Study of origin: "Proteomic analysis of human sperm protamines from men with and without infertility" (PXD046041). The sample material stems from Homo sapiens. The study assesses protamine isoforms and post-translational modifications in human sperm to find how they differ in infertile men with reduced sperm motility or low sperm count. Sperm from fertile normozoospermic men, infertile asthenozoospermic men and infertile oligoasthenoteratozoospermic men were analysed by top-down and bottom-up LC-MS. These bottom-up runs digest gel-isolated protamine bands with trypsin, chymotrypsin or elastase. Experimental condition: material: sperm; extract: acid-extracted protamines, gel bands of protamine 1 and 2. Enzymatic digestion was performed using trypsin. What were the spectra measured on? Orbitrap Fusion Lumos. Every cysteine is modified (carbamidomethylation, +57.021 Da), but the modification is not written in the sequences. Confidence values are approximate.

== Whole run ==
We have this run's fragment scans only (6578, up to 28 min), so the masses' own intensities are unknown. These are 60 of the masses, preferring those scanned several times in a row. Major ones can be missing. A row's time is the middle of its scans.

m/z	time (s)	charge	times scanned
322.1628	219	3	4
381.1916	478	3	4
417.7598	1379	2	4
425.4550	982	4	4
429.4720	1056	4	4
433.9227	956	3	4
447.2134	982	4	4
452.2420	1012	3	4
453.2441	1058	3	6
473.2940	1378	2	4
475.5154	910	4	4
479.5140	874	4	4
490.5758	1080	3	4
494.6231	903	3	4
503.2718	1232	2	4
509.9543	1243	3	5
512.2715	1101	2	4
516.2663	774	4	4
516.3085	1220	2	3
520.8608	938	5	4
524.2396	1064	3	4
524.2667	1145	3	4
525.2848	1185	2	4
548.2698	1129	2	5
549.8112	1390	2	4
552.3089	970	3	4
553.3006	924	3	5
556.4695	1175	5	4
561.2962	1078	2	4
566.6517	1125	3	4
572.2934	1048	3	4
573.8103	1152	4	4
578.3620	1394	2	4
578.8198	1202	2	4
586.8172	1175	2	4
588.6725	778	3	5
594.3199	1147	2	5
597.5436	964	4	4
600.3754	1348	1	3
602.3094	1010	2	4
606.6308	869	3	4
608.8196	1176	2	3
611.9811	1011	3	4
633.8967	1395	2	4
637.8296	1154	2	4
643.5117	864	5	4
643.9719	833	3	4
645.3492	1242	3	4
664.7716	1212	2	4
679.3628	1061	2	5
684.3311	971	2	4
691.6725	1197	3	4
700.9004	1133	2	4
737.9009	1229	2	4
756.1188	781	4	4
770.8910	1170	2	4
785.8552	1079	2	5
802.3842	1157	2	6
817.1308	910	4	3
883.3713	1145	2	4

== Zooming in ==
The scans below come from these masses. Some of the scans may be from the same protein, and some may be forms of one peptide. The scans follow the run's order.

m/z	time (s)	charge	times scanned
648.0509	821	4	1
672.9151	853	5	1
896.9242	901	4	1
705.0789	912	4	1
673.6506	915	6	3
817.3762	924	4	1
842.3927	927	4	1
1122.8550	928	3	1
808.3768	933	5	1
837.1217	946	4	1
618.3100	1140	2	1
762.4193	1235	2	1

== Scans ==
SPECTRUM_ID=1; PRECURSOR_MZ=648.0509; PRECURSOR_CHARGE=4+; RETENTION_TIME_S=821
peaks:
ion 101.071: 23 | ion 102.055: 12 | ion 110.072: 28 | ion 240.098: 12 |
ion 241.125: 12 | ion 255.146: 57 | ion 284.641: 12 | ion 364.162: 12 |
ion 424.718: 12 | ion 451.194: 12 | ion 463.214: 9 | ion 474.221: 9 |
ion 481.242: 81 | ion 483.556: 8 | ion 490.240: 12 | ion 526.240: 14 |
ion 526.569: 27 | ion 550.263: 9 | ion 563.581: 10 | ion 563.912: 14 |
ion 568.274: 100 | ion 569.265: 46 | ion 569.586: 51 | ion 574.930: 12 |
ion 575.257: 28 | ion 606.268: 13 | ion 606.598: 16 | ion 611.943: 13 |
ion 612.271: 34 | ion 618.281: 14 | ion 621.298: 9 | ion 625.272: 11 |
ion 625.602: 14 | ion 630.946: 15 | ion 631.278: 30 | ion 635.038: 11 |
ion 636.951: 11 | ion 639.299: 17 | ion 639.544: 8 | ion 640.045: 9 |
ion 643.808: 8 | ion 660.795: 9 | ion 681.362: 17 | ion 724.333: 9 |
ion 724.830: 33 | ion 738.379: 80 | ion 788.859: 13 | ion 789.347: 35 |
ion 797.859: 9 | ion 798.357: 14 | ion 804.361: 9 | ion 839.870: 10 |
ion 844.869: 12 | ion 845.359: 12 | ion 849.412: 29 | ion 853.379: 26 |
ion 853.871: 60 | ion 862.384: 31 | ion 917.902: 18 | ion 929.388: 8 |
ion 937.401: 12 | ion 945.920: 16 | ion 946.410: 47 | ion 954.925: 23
Fragment ions:
y2 255.146
y4 481.242
y4²⁺ 241.125
y5 568.274
y5²⁺ 284.641
y6 681.362
y7 738.379
b14²⁺ 797.859
b15²⁺ 862.384
b15³⁺ 575.257
b17²⁺ 954.925
b17³⁺ 636.951
y5-H2O 550.263
y8-NH3 849.412
y8-H2O²⁺ 424.718
y11-NH3²⁺ 618.281
b2-NH3 240.098
b4-NH3 490.240
b7-NH3 804.361
b12-NH3²⁺ 660.795
b13-H2O²⁺ 724.333
b13-NH3²⁺ 724.830
b14-H2O²⁺ 788.859
b14-NH3²⁺ 789.347
b15-H2O²⁺ 853.379
b15-NH3²⁺ 853.871
b16-NH3²⁺ 917.902
b17-H2O²⁺ 945.920
b17-NH3²⁺ 946.410
a1 101.071
int(PEH) 364.162
int(SPEH) 451.194
immonium E 102.055
immonium H 110.072
b14²⁺ 13C 798.357
Match: QQLHGQEQGHHGQEEQGLSPEHV, probability 0.90
Protein: Protamine-2 (PRM2, P04554)

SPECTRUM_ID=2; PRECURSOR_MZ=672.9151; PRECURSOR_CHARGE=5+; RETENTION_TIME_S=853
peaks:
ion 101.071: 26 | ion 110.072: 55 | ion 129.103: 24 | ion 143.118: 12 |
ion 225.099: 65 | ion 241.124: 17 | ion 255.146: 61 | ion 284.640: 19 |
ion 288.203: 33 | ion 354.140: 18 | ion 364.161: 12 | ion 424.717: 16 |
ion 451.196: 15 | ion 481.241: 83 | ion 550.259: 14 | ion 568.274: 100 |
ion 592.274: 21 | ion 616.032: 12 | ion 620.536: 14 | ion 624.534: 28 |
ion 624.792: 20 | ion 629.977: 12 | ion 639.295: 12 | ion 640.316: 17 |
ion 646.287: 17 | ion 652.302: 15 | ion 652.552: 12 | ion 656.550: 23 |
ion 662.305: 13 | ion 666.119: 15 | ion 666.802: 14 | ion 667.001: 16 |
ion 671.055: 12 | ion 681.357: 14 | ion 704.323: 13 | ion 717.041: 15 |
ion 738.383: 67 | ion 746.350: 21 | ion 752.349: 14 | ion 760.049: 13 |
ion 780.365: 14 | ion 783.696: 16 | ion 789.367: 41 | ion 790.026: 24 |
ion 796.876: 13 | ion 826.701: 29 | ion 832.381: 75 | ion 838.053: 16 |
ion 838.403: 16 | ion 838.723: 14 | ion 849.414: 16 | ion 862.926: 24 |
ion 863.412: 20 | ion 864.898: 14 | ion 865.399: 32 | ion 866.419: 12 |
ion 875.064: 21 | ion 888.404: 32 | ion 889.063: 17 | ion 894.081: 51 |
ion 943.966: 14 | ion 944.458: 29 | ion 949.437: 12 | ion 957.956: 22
Against scan 1, this peptide measures about 771.36 Da heavier. The peaks in common include scan 1's y2, y4, y4²⁺, y5, y5²⁺, y6 and y7. Shifted by that mass, divided by the ion's charge: scan 1's b15³⁺ to 832.381 (b21³⁺ here), b17³⁺ to 894.081 (b23³⁺ here).
Fragment ions:
y2 255.146
y4 481.241
y4²⁺ 241.124
y5 568.274
y5²⁺ 284.640
y6 681.357
y7 738.383
y17²⁺ 949.437
b2 225.099
b3 354.140
b13²⁺ 796.876
b16²⁺ 957.956
b19³⁺ 746.350
b20³⁺ 789.367
b21³⁺ 832.381
b22³⁺ 875.064
b23³⁺ 894.081
y5-H2O 550.259
y8-NH3 849.414
y8-H2O²⁺ 424.717
int(PEH) 364.161
int(SPEH) 451.196
immonium Q 101.071
immonium H 110.072
Match: SHEVYRQQLHGQEQGHHGQEEQGLSPEHV, probability 0.90
Protein: Protamine-2 (PRM2, P04554)

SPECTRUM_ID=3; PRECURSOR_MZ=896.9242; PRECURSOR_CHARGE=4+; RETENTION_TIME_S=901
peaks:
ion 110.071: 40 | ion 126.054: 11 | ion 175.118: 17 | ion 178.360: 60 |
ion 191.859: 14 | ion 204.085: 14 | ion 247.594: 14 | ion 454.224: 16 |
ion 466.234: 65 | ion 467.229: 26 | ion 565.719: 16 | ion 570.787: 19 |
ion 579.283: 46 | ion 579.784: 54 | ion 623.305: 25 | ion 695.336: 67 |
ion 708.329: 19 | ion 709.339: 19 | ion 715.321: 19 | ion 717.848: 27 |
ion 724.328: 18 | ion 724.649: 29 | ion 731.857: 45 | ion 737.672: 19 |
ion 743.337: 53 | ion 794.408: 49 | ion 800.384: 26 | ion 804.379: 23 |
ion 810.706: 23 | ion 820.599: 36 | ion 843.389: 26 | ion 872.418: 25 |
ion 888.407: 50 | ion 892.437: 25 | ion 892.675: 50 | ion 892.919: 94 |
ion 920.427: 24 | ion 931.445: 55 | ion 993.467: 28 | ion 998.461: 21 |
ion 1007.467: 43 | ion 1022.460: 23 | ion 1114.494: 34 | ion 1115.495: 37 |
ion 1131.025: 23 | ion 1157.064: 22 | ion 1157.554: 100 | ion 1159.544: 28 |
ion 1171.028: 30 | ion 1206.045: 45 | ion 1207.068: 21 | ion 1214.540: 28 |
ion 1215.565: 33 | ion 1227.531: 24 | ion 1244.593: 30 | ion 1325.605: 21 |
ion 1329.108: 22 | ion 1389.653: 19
Fragment ions:
y1 175.118
y3 467.229
y5 695.336
y6 794.408
y7 931.445
y7²⁺ 466.234
y9 1157.554
y9²⁺ 579.283
y10 1244.593
y17²⁺ 993.467
y18³⁺ 708.329
y24³⁺ 920.427
b9²⁺ 570.787
b12²⁺ 731.857
b13²⁺ 800.384
b15²⁺ 892.919
b18³⁺ 724.328
b19²⁺ 1114.494
b19³⁺ 743.337
b20²⁺ 1171.028
b21²⁺ 1214.540
b21-NH3²⁺ 1206.045
precursor-H2O⁴⁺ 892.437
precursor-NH3⁴⁺ 892.675
immonium H 110.071
y9²⁺ 13C 579.784
Match: YRQQLHGQEQGHHGQEEQGLSPEHVEVYER, probability 0.90
Protein: Protamine-2 (PRM2, P04554)

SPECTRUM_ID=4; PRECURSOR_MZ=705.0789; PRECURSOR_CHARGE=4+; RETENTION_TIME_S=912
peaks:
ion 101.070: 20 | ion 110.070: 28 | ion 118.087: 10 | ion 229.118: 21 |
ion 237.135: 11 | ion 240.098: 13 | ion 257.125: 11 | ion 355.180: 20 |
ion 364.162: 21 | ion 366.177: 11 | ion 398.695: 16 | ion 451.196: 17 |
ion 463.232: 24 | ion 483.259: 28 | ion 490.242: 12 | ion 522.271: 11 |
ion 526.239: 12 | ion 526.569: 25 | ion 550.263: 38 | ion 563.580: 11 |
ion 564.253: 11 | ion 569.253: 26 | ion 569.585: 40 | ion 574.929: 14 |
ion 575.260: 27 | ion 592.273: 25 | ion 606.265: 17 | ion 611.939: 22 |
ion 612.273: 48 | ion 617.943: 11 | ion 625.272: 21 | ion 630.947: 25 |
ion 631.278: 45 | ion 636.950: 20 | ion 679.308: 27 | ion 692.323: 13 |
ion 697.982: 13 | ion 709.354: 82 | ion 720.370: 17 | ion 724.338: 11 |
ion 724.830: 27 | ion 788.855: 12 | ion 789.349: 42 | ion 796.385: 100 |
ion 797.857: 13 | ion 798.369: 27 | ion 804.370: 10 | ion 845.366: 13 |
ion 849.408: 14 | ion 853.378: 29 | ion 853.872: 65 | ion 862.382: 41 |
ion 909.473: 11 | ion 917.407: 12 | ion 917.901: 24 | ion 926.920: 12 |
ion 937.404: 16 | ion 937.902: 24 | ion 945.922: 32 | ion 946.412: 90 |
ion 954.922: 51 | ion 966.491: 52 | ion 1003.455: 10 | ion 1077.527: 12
Relative to scan 1, the neutral mass is about 228.11 Da heavier. The peaks in common include that scan's b14²⁺, b15²⁺, b15³⁺, b17²⁺ and b17³⁺. Moved by the same mass, divided by the ion's charge: that scan's y2 to 483.259 (y4 here), y4 to 709.354 (y6 here), y4²⁺ to 355.180 (y6²⁺ here), y5 to 796.385 (y7 here), y5²⁺ to 398.695 (y7²⁺ here).
Fragment ions:
y1 118.087
y4 483.259
y6 709.354
y6²⁺ 355.180
y7 796.385
y7²⁺ 398.695
y8 909.473
y9 966.491
b2 257.125
b14²⁺ 797.857
b15²⁺ 862.382
b15³⁺ 575.260
b16³⁺ 617.943
b17²⁺ 954.922
b17³⁺ 636.950
y2-H2O 229.118
y10-NH3 1077.527
b2-NH3 240.098
b4-NH3 490.242
b7-NH3 804.370
b13-H2O²⁺ 724.338
b13-NH3²⁺ 724.830
b14-H2O²⁺ 788.855
b14-NH3²⁺ 789.349
b15-H2O²⁺ 853.378
b15-NH3²⁺ 853.872
b16-H2O²⁺ 917.407
b16-NH3²⁺ 917.901
b17-H2O²⁺ 945.922
b17-NH3²⁺ 946.412
a1 101.070
int(HV) 237.135
int(PEH) 364.162
int(EHV) 366.177
int(SPEH) 451.196
int(PEHV) 463.232
int(PEHVE) 592.273
immonium H 110.070
Match: QQLHGQEQGHHGQEEQGLSPEHVEV, probability 0.90
Protein: Protamine-2 (PRM2, P04554)

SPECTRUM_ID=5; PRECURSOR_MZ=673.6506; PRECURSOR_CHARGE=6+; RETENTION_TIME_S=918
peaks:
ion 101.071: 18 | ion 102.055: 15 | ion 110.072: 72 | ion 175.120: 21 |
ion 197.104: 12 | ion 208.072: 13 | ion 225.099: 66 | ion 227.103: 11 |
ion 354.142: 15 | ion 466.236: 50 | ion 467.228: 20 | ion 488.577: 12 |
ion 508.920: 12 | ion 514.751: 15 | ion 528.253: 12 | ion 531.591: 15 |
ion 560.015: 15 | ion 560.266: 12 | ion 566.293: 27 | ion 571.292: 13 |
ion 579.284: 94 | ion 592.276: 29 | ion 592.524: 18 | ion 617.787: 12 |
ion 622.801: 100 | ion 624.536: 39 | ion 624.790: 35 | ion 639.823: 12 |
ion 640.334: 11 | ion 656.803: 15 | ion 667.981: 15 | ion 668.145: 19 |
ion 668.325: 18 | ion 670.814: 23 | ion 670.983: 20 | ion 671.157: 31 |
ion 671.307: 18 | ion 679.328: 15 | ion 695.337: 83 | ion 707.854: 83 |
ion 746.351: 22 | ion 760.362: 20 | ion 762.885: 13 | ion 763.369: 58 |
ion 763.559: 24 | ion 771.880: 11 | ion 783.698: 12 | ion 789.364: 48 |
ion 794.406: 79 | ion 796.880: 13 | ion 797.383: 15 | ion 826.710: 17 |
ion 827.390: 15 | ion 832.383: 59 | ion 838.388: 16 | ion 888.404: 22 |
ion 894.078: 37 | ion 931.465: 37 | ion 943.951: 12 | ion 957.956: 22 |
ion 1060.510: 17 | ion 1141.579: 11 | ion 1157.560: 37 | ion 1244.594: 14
Compared with scan 3, the neutral mass is about 452.19 Da heavier. Shared peaks include scan 3's y3, y5, y6, y7, y7²⁺, y9, y9²⁺ and y10. Shifted by that mass, divided by the ion's charge: that scan's b9²⁺ to 796.880 (b13²⁺ here), b12²⁺ to 957.956 (b16²⁺ here), b19³⁺ to 894.078 (b23³⁺ here).
Fragment ions:
y1 175.120
y3 467.228
y4 566.293
y5 695.337
y6 794.406
y7 931.465
y7²⁺ 466.236
y8 1060.510
y9 1157.560
y9²⁺ 579.284
y10 1244.594
y10²⁺ 622.801
y12²⁺ 707.854
y13²⁺ 771.880
b2 225.099
b3 354.142
b8²⁺ 514.751
b9 1141.579
b9²⁺ 571.292
b10²⁺ 639.823
b12³⁺ 488.577
b13²⁺ 796.880
b13³⁺ 531.591
b16²⁺ 957.956
b19³⁺ 746.351
b20³⁺ 789.364
b21³⁺ 832.383
b23³⁺ 894.078
y13-H2O²⁺ 762.885
y13-NH3²⁺ 763.369
a2 197.104
precursor-NH3⁶⁺ 670.814
int(PE) 227.103
int(PEHVE) 592.276
immonium Q 101.071
immonium E 102.055
immonium H 110.072
precursor-NH3⁶⁺ 13C 670.983
b13²⁺ 13C 797.383
Match: SHEVYRQQLHGQEQGHHGQEEQGLSPEHVEVYER, probability 0.99
Protein: Protamine-2 (PRM2, P04554)

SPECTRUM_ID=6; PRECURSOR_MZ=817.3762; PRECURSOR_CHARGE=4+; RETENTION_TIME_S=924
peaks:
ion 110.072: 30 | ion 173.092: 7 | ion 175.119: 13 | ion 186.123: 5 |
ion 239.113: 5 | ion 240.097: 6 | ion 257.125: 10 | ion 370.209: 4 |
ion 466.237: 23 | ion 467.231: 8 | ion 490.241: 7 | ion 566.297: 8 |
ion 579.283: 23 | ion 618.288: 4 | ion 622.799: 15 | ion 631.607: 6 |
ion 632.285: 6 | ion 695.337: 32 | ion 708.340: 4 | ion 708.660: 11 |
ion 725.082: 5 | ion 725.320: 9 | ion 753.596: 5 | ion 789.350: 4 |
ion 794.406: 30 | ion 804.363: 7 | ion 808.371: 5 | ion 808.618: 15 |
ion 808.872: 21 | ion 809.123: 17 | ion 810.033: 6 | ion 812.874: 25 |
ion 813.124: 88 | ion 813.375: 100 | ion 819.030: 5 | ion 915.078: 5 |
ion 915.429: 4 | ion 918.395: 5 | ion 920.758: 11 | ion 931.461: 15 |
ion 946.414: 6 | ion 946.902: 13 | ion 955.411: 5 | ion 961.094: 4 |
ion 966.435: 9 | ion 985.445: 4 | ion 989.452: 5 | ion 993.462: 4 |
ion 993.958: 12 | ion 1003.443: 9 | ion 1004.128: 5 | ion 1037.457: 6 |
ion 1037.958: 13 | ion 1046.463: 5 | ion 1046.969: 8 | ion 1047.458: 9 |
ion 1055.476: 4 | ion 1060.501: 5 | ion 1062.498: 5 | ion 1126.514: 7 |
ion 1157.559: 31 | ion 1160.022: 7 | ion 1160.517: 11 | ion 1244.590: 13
Fragment ions:
y1 175.119
y4 566.297
y5 695.337
y6 794.406
y7 931.461
y7²⁺ 466.237
y8 1060.501
y9 1157.559
y9²⁺ 579.283
y10 1244.590
y10²⁺ 622.799
y17²⁺ 993.958
y18³⁺ 708.660
y25³⁺ 966.435
y25⁴⁺ 725.082
y26³⁺ 1004.128
b2 257.125
b3 370.209
b17²⁺ 955.411
b19²⁺ 1055.476
y17-NH3²⁺ 985.445
b2-H2O 239.113
b2-NH3 240.097
b4-NH3 490.241
b7-NH3 804.363
b9-NH3 989.452
b10-NH3 1126.514
b11-NH3²⁺ 632.285
b14-NH3²⁺ 789.350
b16-NH3²⁺ 918.395
b17-H2O²⁺ 946.414
b17-NH3²⁺ 946.902
b18-NH3²⁺ 1003.443
b19-H2O²⁺ 1046.463
precursor-H2O⁴⁺ 812.874
precursor-NH3⁴⁺ 813.124
immonium H 110.072
precursor-NH3⁴⁺ 13C 813.375
b19-H2O²⁺ 13C 1046.969
Match: QQLHGQEQGHHGQEEQ(deam)GLSPEHVEVYER, probability 0.40; QQLHGQEQGHHGQ(deam)EEQGLSPEHVEVYER, probability 0.40; QQLHGQEQ(deam)GHHGQEEQGLSPEHVEVYER, probability 0.05; QQLHGQ(deam)EQGHHGQEEQGLSPEHVEVYER, probability 0.05
Protein: Protamine-2 (PRM2, P04554)

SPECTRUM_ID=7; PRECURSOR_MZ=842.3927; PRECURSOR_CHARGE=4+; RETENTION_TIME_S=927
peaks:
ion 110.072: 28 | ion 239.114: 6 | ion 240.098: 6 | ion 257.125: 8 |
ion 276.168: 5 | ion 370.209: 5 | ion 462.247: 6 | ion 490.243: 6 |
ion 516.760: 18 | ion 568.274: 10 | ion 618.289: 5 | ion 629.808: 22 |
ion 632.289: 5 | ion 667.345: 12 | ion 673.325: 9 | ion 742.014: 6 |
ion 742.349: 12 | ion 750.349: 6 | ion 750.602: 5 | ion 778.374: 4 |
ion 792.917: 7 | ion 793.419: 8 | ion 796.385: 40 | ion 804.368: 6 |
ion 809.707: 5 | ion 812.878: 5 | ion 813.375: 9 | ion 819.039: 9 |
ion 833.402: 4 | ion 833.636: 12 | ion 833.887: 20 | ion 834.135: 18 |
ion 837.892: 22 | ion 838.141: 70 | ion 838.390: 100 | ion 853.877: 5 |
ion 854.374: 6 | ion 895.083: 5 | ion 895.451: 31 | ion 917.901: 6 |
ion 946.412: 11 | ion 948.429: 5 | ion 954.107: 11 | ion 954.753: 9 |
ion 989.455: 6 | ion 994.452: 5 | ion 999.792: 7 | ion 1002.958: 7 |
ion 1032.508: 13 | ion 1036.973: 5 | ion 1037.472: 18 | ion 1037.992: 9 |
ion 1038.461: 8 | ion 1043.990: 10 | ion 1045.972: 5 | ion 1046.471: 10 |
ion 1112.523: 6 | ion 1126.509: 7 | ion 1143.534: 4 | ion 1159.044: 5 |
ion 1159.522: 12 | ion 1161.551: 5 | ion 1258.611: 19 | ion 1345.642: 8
Relative to scan 4, this peptide measures about 549.26 Da heavier. Shared peaks include that scan's b2. Shifted by that mass, divided by the ion's charge: scan 4's y1 to 667.345 (y5 here), y4 to 1032.508 (y8 here), y6 to 1258.611 (y10 here), y6²⁺ to 629.808 (y10²⁺ here), y7 to 1345.642 (y11 here).
Fragment ions:
y2 276.168
y4 568.274
y5 667.345
y6 796.385
y7 895.451
y8 1032.508
y8²⁺ 516.760
y9 1161.551
y10 1258.611
y10²⁺ 629.808
y11 1345.642
y11²⁺ 673.325
y18²⁺ 1043.990
y19²⁺ 1112.523
y19³⁺ 742.014
y25³⁺ 954.107
y26³⁺ 999.792
y27³⁺ 1037.472
b2 257.125
b3 370.209
b10 1143.534
y6-H2O 778.374
b2-H2O 239.114
b2-NH3 240.098
b4-NH3 490.243
b7-NH3 804.368
b9-NH3 989.455
b10-NH3 1126.509
b11-NH3²⁺ 632.289
b15-NH3²⁺ 853.877
b16-NH3²⁺ 917.901
b17-NH3²⁺ 946.412
b18-NH3²⁺ 1002.958
b19-H2O²⁺ 1045.972
b19-NH3²⁺ 1046.471
b21-NH3²⁺ 1159.522
precursor-H2O⁴⁺ 837.892
precursor-NH3⁴⁺ 838.141
immonium H 110.072
y19³⁺ 13C 742.349
precursor-NH3⁴⁺ 13C 838.390
b15-NH3²⁺ 13C 854.374
Match: QQLHGQEQGHHGQEEQGLSPEHVEVYERT, probability 0.99
Protein: Protamine-2 (PRM2, P04554)

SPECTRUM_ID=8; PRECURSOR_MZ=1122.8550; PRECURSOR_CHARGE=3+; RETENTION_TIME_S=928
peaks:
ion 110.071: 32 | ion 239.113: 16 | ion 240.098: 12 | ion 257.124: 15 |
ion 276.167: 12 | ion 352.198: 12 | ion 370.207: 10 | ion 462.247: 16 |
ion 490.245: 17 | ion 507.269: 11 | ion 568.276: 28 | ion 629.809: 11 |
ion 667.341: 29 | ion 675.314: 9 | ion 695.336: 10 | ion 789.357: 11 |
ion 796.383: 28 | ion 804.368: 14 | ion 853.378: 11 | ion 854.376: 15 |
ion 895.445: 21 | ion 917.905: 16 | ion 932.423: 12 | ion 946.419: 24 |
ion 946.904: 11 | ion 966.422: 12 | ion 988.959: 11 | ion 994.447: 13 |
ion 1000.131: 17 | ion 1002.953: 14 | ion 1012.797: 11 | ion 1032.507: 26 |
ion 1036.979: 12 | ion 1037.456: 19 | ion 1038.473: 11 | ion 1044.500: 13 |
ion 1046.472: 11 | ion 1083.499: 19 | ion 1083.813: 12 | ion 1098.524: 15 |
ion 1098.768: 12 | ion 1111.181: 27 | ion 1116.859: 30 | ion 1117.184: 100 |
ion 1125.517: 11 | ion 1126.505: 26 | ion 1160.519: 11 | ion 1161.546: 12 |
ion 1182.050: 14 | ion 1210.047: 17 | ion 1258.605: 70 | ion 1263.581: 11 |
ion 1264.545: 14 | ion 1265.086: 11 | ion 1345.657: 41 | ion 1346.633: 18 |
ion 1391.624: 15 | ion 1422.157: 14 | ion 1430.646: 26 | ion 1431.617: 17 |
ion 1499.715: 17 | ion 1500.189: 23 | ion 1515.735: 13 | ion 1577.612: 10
The same neutral mass as scan 7, at another charge and at about the same time. The peaks in common include scan 7's y5, y6, y7, y8, y9, y10, y10²⁺ and y11.
Fragment ions:
y2 276.167
y4 568.276
y5 667.341
y6 796.383
y7 895.445
y8 1032.507
y9 1161.546
y10 1258.605
y10²⁺ 629.809
y11 1345.657
y13 1515.735
y25²⁺ 1430.646
b2 257.124
b3 370.207
b4 507.269
y22-NH3²⁺ 1265.086
y25-NH3²⁺ 1422.157
b2-H2O 239.113
b2-NH3 240.098
b3-H2O 352.198
b4-NH3 490.245
b6-NH3 675.314
b7-NH3 804.368
b8-NH3 932.423
b10-H2O 1125.517
b10-NH3 1126.505
b11-NH3 1263.581
b14-NH3²⁺ 789.357
b15-H2O²⁺ 853.378
b16-NH3²⁺ 917.905
b17-NH3²⁺ 946.419
b18-NH3²⁺ 1002.953
b19-NH3²⁺ 1046.472
b25-NH3²⁺ 1391.624
precursor-H2O³⁺ 1116.859
precursor-NH3³⁺ 1117.184
immonium H 110.071
Match: QQLHGQEQGHHGQEEQGLSPEHVEVYERT, probability 0.90
Protein: Protamine-2 (PRM2, P04554)

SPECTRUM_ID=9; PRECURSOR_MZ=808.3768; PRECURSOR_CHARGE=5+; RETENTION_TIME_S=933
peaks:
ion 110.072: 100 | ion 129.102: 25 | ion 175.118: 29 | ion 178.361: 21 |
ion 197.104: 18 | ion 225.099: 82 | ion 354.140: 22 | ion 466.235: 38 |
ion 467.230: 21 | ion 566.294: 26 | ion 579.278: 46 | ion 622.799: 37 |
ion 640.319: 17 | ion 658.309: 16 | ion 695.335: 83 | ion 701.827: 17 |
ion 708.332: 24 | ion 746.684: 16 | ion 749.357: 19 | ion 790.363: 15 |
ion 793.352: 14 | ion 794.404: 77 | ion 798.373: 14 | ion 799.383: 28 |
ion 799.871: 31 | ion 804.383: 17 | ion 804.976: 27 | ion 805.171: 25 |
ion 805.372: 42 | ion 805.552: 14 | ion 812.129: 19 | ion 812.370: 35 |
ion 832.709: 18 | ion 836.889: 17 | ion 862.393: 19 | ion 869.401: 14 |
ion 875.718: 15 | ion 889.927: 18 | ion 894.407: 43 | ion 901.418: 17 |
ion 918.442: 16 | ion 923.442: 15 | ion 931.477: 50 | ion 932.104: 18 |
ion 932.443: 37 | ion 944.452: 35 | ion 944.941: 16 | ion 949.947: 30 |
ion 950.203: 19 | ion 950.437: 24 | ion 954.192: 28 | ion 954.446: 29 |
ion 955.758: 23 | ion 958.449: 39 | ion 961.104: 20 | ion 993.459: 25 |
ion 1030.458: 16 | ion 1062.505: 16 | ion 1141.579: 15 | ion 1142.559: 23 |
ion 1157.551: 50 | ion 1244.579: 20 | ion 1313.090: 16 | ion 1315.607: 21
Against scan 5, this peptide measures about 0.99 Da heavier. Shared peaks include that scan's y5, y6, y7, y7²⁺, y9, y9²⁺, y10 and y10²⁺. Shifted by that mass, divided by the ion's charge: that scan's b9 to 1142.559, b10²⁺ to 640.319, b16²⁺ to 958.449, b19³⁺ to 746.684, b21³⁺ to 832.709.
Fragment ions:
y1 175.118
y3 467.230
y4 566.294
y5 695.335
y6 794.404
y7 931.477
y7²⁺ 466.235
y9 1157.551
y9²⁺ 579.278
y10 1244.579
y10²⁺ 622.799
y17²⁺ 993.459
y18³⁺ 708.332
b2 225.099
b3 354.140
b7 901.418
b9 1142.559
b10²⁺ 640.319
b15²⁺ 889.927
b16²⁺ 958.449
b19³⁺ 746.684
b21³⁺ 832.709
b23³⁺ 894.407
b24³⁺ 932.104
b25³⁺ 961.104
b16-NH3²⁺ 949.947
a2 197.104
precursor-NH3⁵⁺ 804.976
immonium H 110.072
precursor-NH3⁵⁺ 13C 805.171
precursor-NH3⁵⁺ 13C2 805.372
b24³⁺ 13C 932.443
Match: SHEVYRQ(deam)QLHGQEQGHHGQEEQGLSPEHVEVYER, probability 0.55; SHEVYRQQ(deam)LHGQEQGHHGQEEQGLSPEHVEVYER, probability 0.25; something unlisted, probability 0.20
Protein: Protamine-2 (PRM2, P04554), if the peptide is right

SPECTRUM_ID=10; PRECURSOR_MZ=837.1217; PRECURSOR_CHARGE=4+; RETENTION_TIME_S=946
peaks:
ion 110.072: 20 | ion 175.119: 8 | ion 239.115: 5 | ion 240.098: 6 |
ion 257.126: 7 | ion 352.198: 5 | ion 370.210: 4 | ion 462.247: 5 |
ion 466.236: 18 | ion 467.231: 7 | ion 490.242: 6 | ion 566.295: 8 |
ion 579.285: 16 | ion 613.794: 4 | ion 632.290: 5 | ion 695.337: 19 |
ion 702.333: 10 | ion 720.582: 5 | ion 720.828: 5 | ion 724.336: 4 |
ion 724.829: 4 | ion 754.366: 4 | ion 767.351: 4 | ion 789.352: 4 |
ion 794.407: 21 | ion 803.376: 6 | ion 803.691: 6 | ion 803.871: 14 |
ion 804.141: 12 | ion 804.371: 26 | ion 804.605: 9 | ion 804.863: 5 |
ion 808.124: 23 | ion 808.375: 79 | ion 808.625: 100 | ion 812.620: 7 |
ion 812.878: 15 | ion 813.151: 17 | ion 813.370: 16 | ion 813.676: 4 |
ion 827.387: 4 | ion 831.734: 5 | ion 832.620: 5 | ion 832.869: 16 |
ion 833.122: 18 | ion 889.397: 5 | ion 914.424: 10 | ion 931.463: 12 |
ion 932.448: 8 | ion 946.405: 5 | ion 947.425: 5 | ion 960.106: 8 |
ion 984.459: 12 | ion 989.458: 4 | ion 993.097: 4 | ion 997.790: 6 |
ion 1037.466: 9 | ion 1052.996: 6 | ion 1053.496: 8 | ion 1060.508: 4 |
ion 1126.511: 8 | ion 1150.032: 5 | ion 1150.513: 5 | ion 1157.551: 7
Against scan 3, this peptide measures about 239.21 Da lighter. Shared peaks include that scan's y1, y3, y5, y6, y7, y7²⁺, y9 and y9²⁺.
Fragment ions:
y1 175.119
y3 467.231
y4 566.295
y5 695.337
y6 794.407
y7 931.463
y7²⁺ 466.236
y8 1060.508
y9 1157.551
y9²⁺ 579.285
b2 257.126
b3 370.210
y10-H3PO4²⁺ 613.794
y17-H3PO4²⁺ 984.459
y18-H3PO4²⁺ 1052.996
y20-H3PO4²⁺ 1150.032
b2-H2O 239.115
b2-NH3 240.098
b3-H2O 352.198
b4-NH3 490.242
b7-H2O 803.376
b7-NH3 804.371
b10-NH3 1126.511
b11-NH3²⁺ 632.290
b13-H2O²⁺ 724.336
b13-NH3²⁺ 724.829
b14-NH3²⁺ 789.352
b17-NH3²⁺ 946.405
precursor-H2O⁴⁺ 832.620
precursor-NH3⁴⁺ 832.869
immonium H 110.072
precursor-NH3⁴⁺ 13C 833.122
y18-H3PO4²⁺ 13C 1053.496
Match: QQLHGQEQGHHGQEEQGLS(ph)PEHVEVYER, probability 0.95
Protein: Protamine-2 (PRM2, P04554)

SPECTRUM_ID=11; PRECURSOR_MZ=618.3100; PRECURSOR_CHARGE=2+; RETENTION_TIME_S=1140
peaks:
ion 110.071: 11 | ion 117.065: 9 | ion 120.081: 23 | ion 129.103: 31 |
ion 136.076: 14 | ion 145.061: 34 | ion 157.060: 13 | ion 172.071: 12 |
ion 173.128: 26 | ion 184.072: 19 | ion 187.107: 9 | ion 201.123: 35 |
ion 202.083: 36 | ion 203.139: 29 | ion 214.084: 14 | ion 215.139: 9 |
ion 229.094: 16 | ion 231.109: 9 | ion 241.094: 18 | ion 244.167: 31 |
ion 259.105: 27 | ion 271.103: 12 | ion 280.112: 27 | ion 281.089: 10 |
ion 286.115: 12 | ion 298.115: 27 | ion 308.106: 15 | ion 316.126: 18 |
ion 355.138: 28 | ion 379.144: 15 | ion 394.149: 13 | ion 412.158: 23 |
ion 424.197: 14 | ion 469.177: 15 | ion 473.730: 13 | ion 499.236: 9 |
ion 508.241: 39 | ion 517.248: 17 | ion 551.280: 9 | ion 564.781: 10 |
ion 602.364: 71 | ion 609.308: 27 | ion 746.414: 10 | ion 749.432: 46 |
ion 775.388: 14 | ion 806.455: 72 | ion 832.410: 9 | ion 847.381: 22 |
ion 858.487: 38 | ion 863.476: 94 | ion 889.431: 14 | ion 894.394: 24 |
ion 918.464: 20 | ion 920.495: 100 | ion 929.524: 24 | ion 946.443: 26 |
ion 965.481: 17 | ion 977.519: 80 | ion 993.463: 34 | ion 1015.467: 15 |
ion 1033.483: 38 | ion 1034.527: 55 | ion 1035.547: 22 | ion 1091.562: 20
Fragment ions:
y2 203.139
y6 602.364
y7 749.432
y8 806.455
y9 863.476
y10 920.495
y11 977.519
y13 1091.562
b2 145.061
b3 202.083
b4 259.105
b5 316.126
b11 847.381
b11²⁺ 424.197
b12 946.443
b12²⁺ 473.730
b13 1033.483
b13²⁺ 517.248
b3-H2O 184.072
b4-H2O 241.094
b5-H2O 298.115
b6-H2O 355.138
b7-H2O 412.158
b8-H2O 469.177
b13-H2O 1015.467
b13-H2O²⁺ 508.241
b14-H2O²⁺ 564.781
a2 117.065
a4 231.109
precursor-H2O²⁺ 609.308
int(GGG) 172.071
int(SL-CO) 173.128
int(VS) 187.107
int(SL) 201.123
int(GGGG) 229.094
immonium F 120.081
Match: SGGGGGGGFGRVSLA, probability 0.99
Protein: Keratin, type II cytoskeletal 5 (KRT5, P13647) (or a close relative), a common contaminant

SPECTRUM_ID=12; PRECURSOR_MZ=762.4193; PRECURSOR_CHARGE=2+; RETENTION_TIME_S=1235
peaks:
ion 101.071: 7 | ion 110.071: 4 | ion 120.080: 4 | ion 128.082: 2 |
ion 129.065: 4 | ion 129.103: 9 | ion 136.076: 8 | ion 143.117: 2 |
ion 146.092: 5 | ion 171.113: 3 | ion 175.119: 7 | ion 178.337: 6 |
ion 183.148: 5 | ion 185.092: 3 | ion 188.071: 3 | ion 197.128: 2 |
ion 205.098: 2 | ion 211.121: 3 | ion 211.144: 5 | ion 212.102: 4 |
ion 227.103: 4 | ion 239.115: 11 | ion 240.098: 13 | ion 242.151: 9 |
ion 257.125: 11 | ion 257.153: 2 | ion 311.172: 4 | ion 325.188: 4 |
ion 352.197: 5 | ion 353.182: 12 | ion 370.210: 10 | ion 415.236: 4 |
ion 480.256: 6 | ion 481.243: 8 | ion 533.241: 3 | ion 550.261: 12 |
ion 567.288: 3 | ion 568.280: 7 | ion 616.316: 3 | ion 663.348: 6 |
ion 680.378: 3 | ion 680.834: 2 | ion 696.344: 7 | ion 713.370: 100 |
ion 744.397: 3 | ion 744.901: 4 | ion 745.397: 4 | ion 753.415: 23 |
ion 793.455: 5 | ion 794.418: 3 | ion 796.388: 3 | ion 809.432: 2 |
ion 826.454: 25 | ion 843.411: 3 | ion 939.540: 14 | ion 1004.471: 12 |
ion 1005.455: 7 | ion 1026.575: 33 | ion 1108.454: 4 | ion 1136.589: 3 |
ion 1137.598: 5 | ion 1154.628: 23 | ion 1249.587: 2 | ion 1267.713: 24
Fragment ions:
y1 175.119
y5 616.316
y6 713.370
y7 826.454
y8 939.540
y9 1026.575
y10 1154.628
y11 1267.713
b2 257.125
b3 370.210
y6-NH3 696.344
y7-NH3 809.432
y10-NH3 1137.598
b2-H2O 239.115
b2-NH3 240.098
b3-H2O 352.197
b3-NH3 353.182
b4-H2O 480.256
b4-NH3 481.243
b5-H2O 567.288
b6-H2O 680.378
b7-H2O 793.455
a1 101.071
precursor-H2O²⁺ 753.415
int(IP-CO) 183.148
int(IP) 211.144
int(PN) 212.102
int(QL) 242.151
int(IPN) 325.188
Match: QQLQSLIPNNNVR, probability 0.99
Protein: Leucine-rich repeat-containing protein 37A (LRRC37A, A6NMS7) (or a close relative)

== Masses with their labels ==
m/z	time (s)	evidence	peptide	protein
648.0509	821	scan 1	QQLHGQEQGHHGQEEQGLSPEHV	PRM2
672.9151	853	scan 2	SHEVYRQQLHGQEQGHHGQEEQGLSPEHV	PRM2
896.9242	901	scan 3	YRQQLHGQEQGHHGQEEQGLSPEHVEVYER	PRM2
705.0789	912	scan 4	QQLHGQEQGHHGQEEQGLSPEHVEV	PRM2
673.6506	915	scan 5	SHEVYRQQLHGQEQGHHGQEEQGLSPEHVEVYER	PRM2
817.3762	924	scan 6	QQLHGQEQGHHGQEEQ(deam)GLSPEHVEVYER (site uncertain)	PRM2
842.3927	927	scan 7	QQLHGQEQGHHGQEEQGLSPEHVEVYERT	PRM2
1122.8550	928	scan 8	QQLHGQEQGHHGQEEQGLSPEHVEVYERT	PRM2
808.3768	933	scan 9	SHEVYRQ(deam)QLHGQEQGHHGQEEQGLSPEHVEVYER (uncertain)	PRM2, if the peptide is right
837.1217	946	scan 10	QQLHGQEQGHHGQEEQGLS(ph)PEHVEVYER	PRM2
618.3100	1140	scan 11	SGGGGGGGFGRVSLA	KRT5 (or a close relative), a contaminant
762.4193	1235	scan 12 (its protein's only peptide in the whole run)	QQLQSLIPNNNVR	LRRC37A (or a close relative) (rests on one peptide)

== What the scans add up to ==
- Scans 1, 2, 3, 4, 5, 6, 7, 8 and 10: 7 peptides of Protamine-2 (PRM2, P04554). These scans cover residues 13-47 of its 102 residues. Scan 9 may belong here too.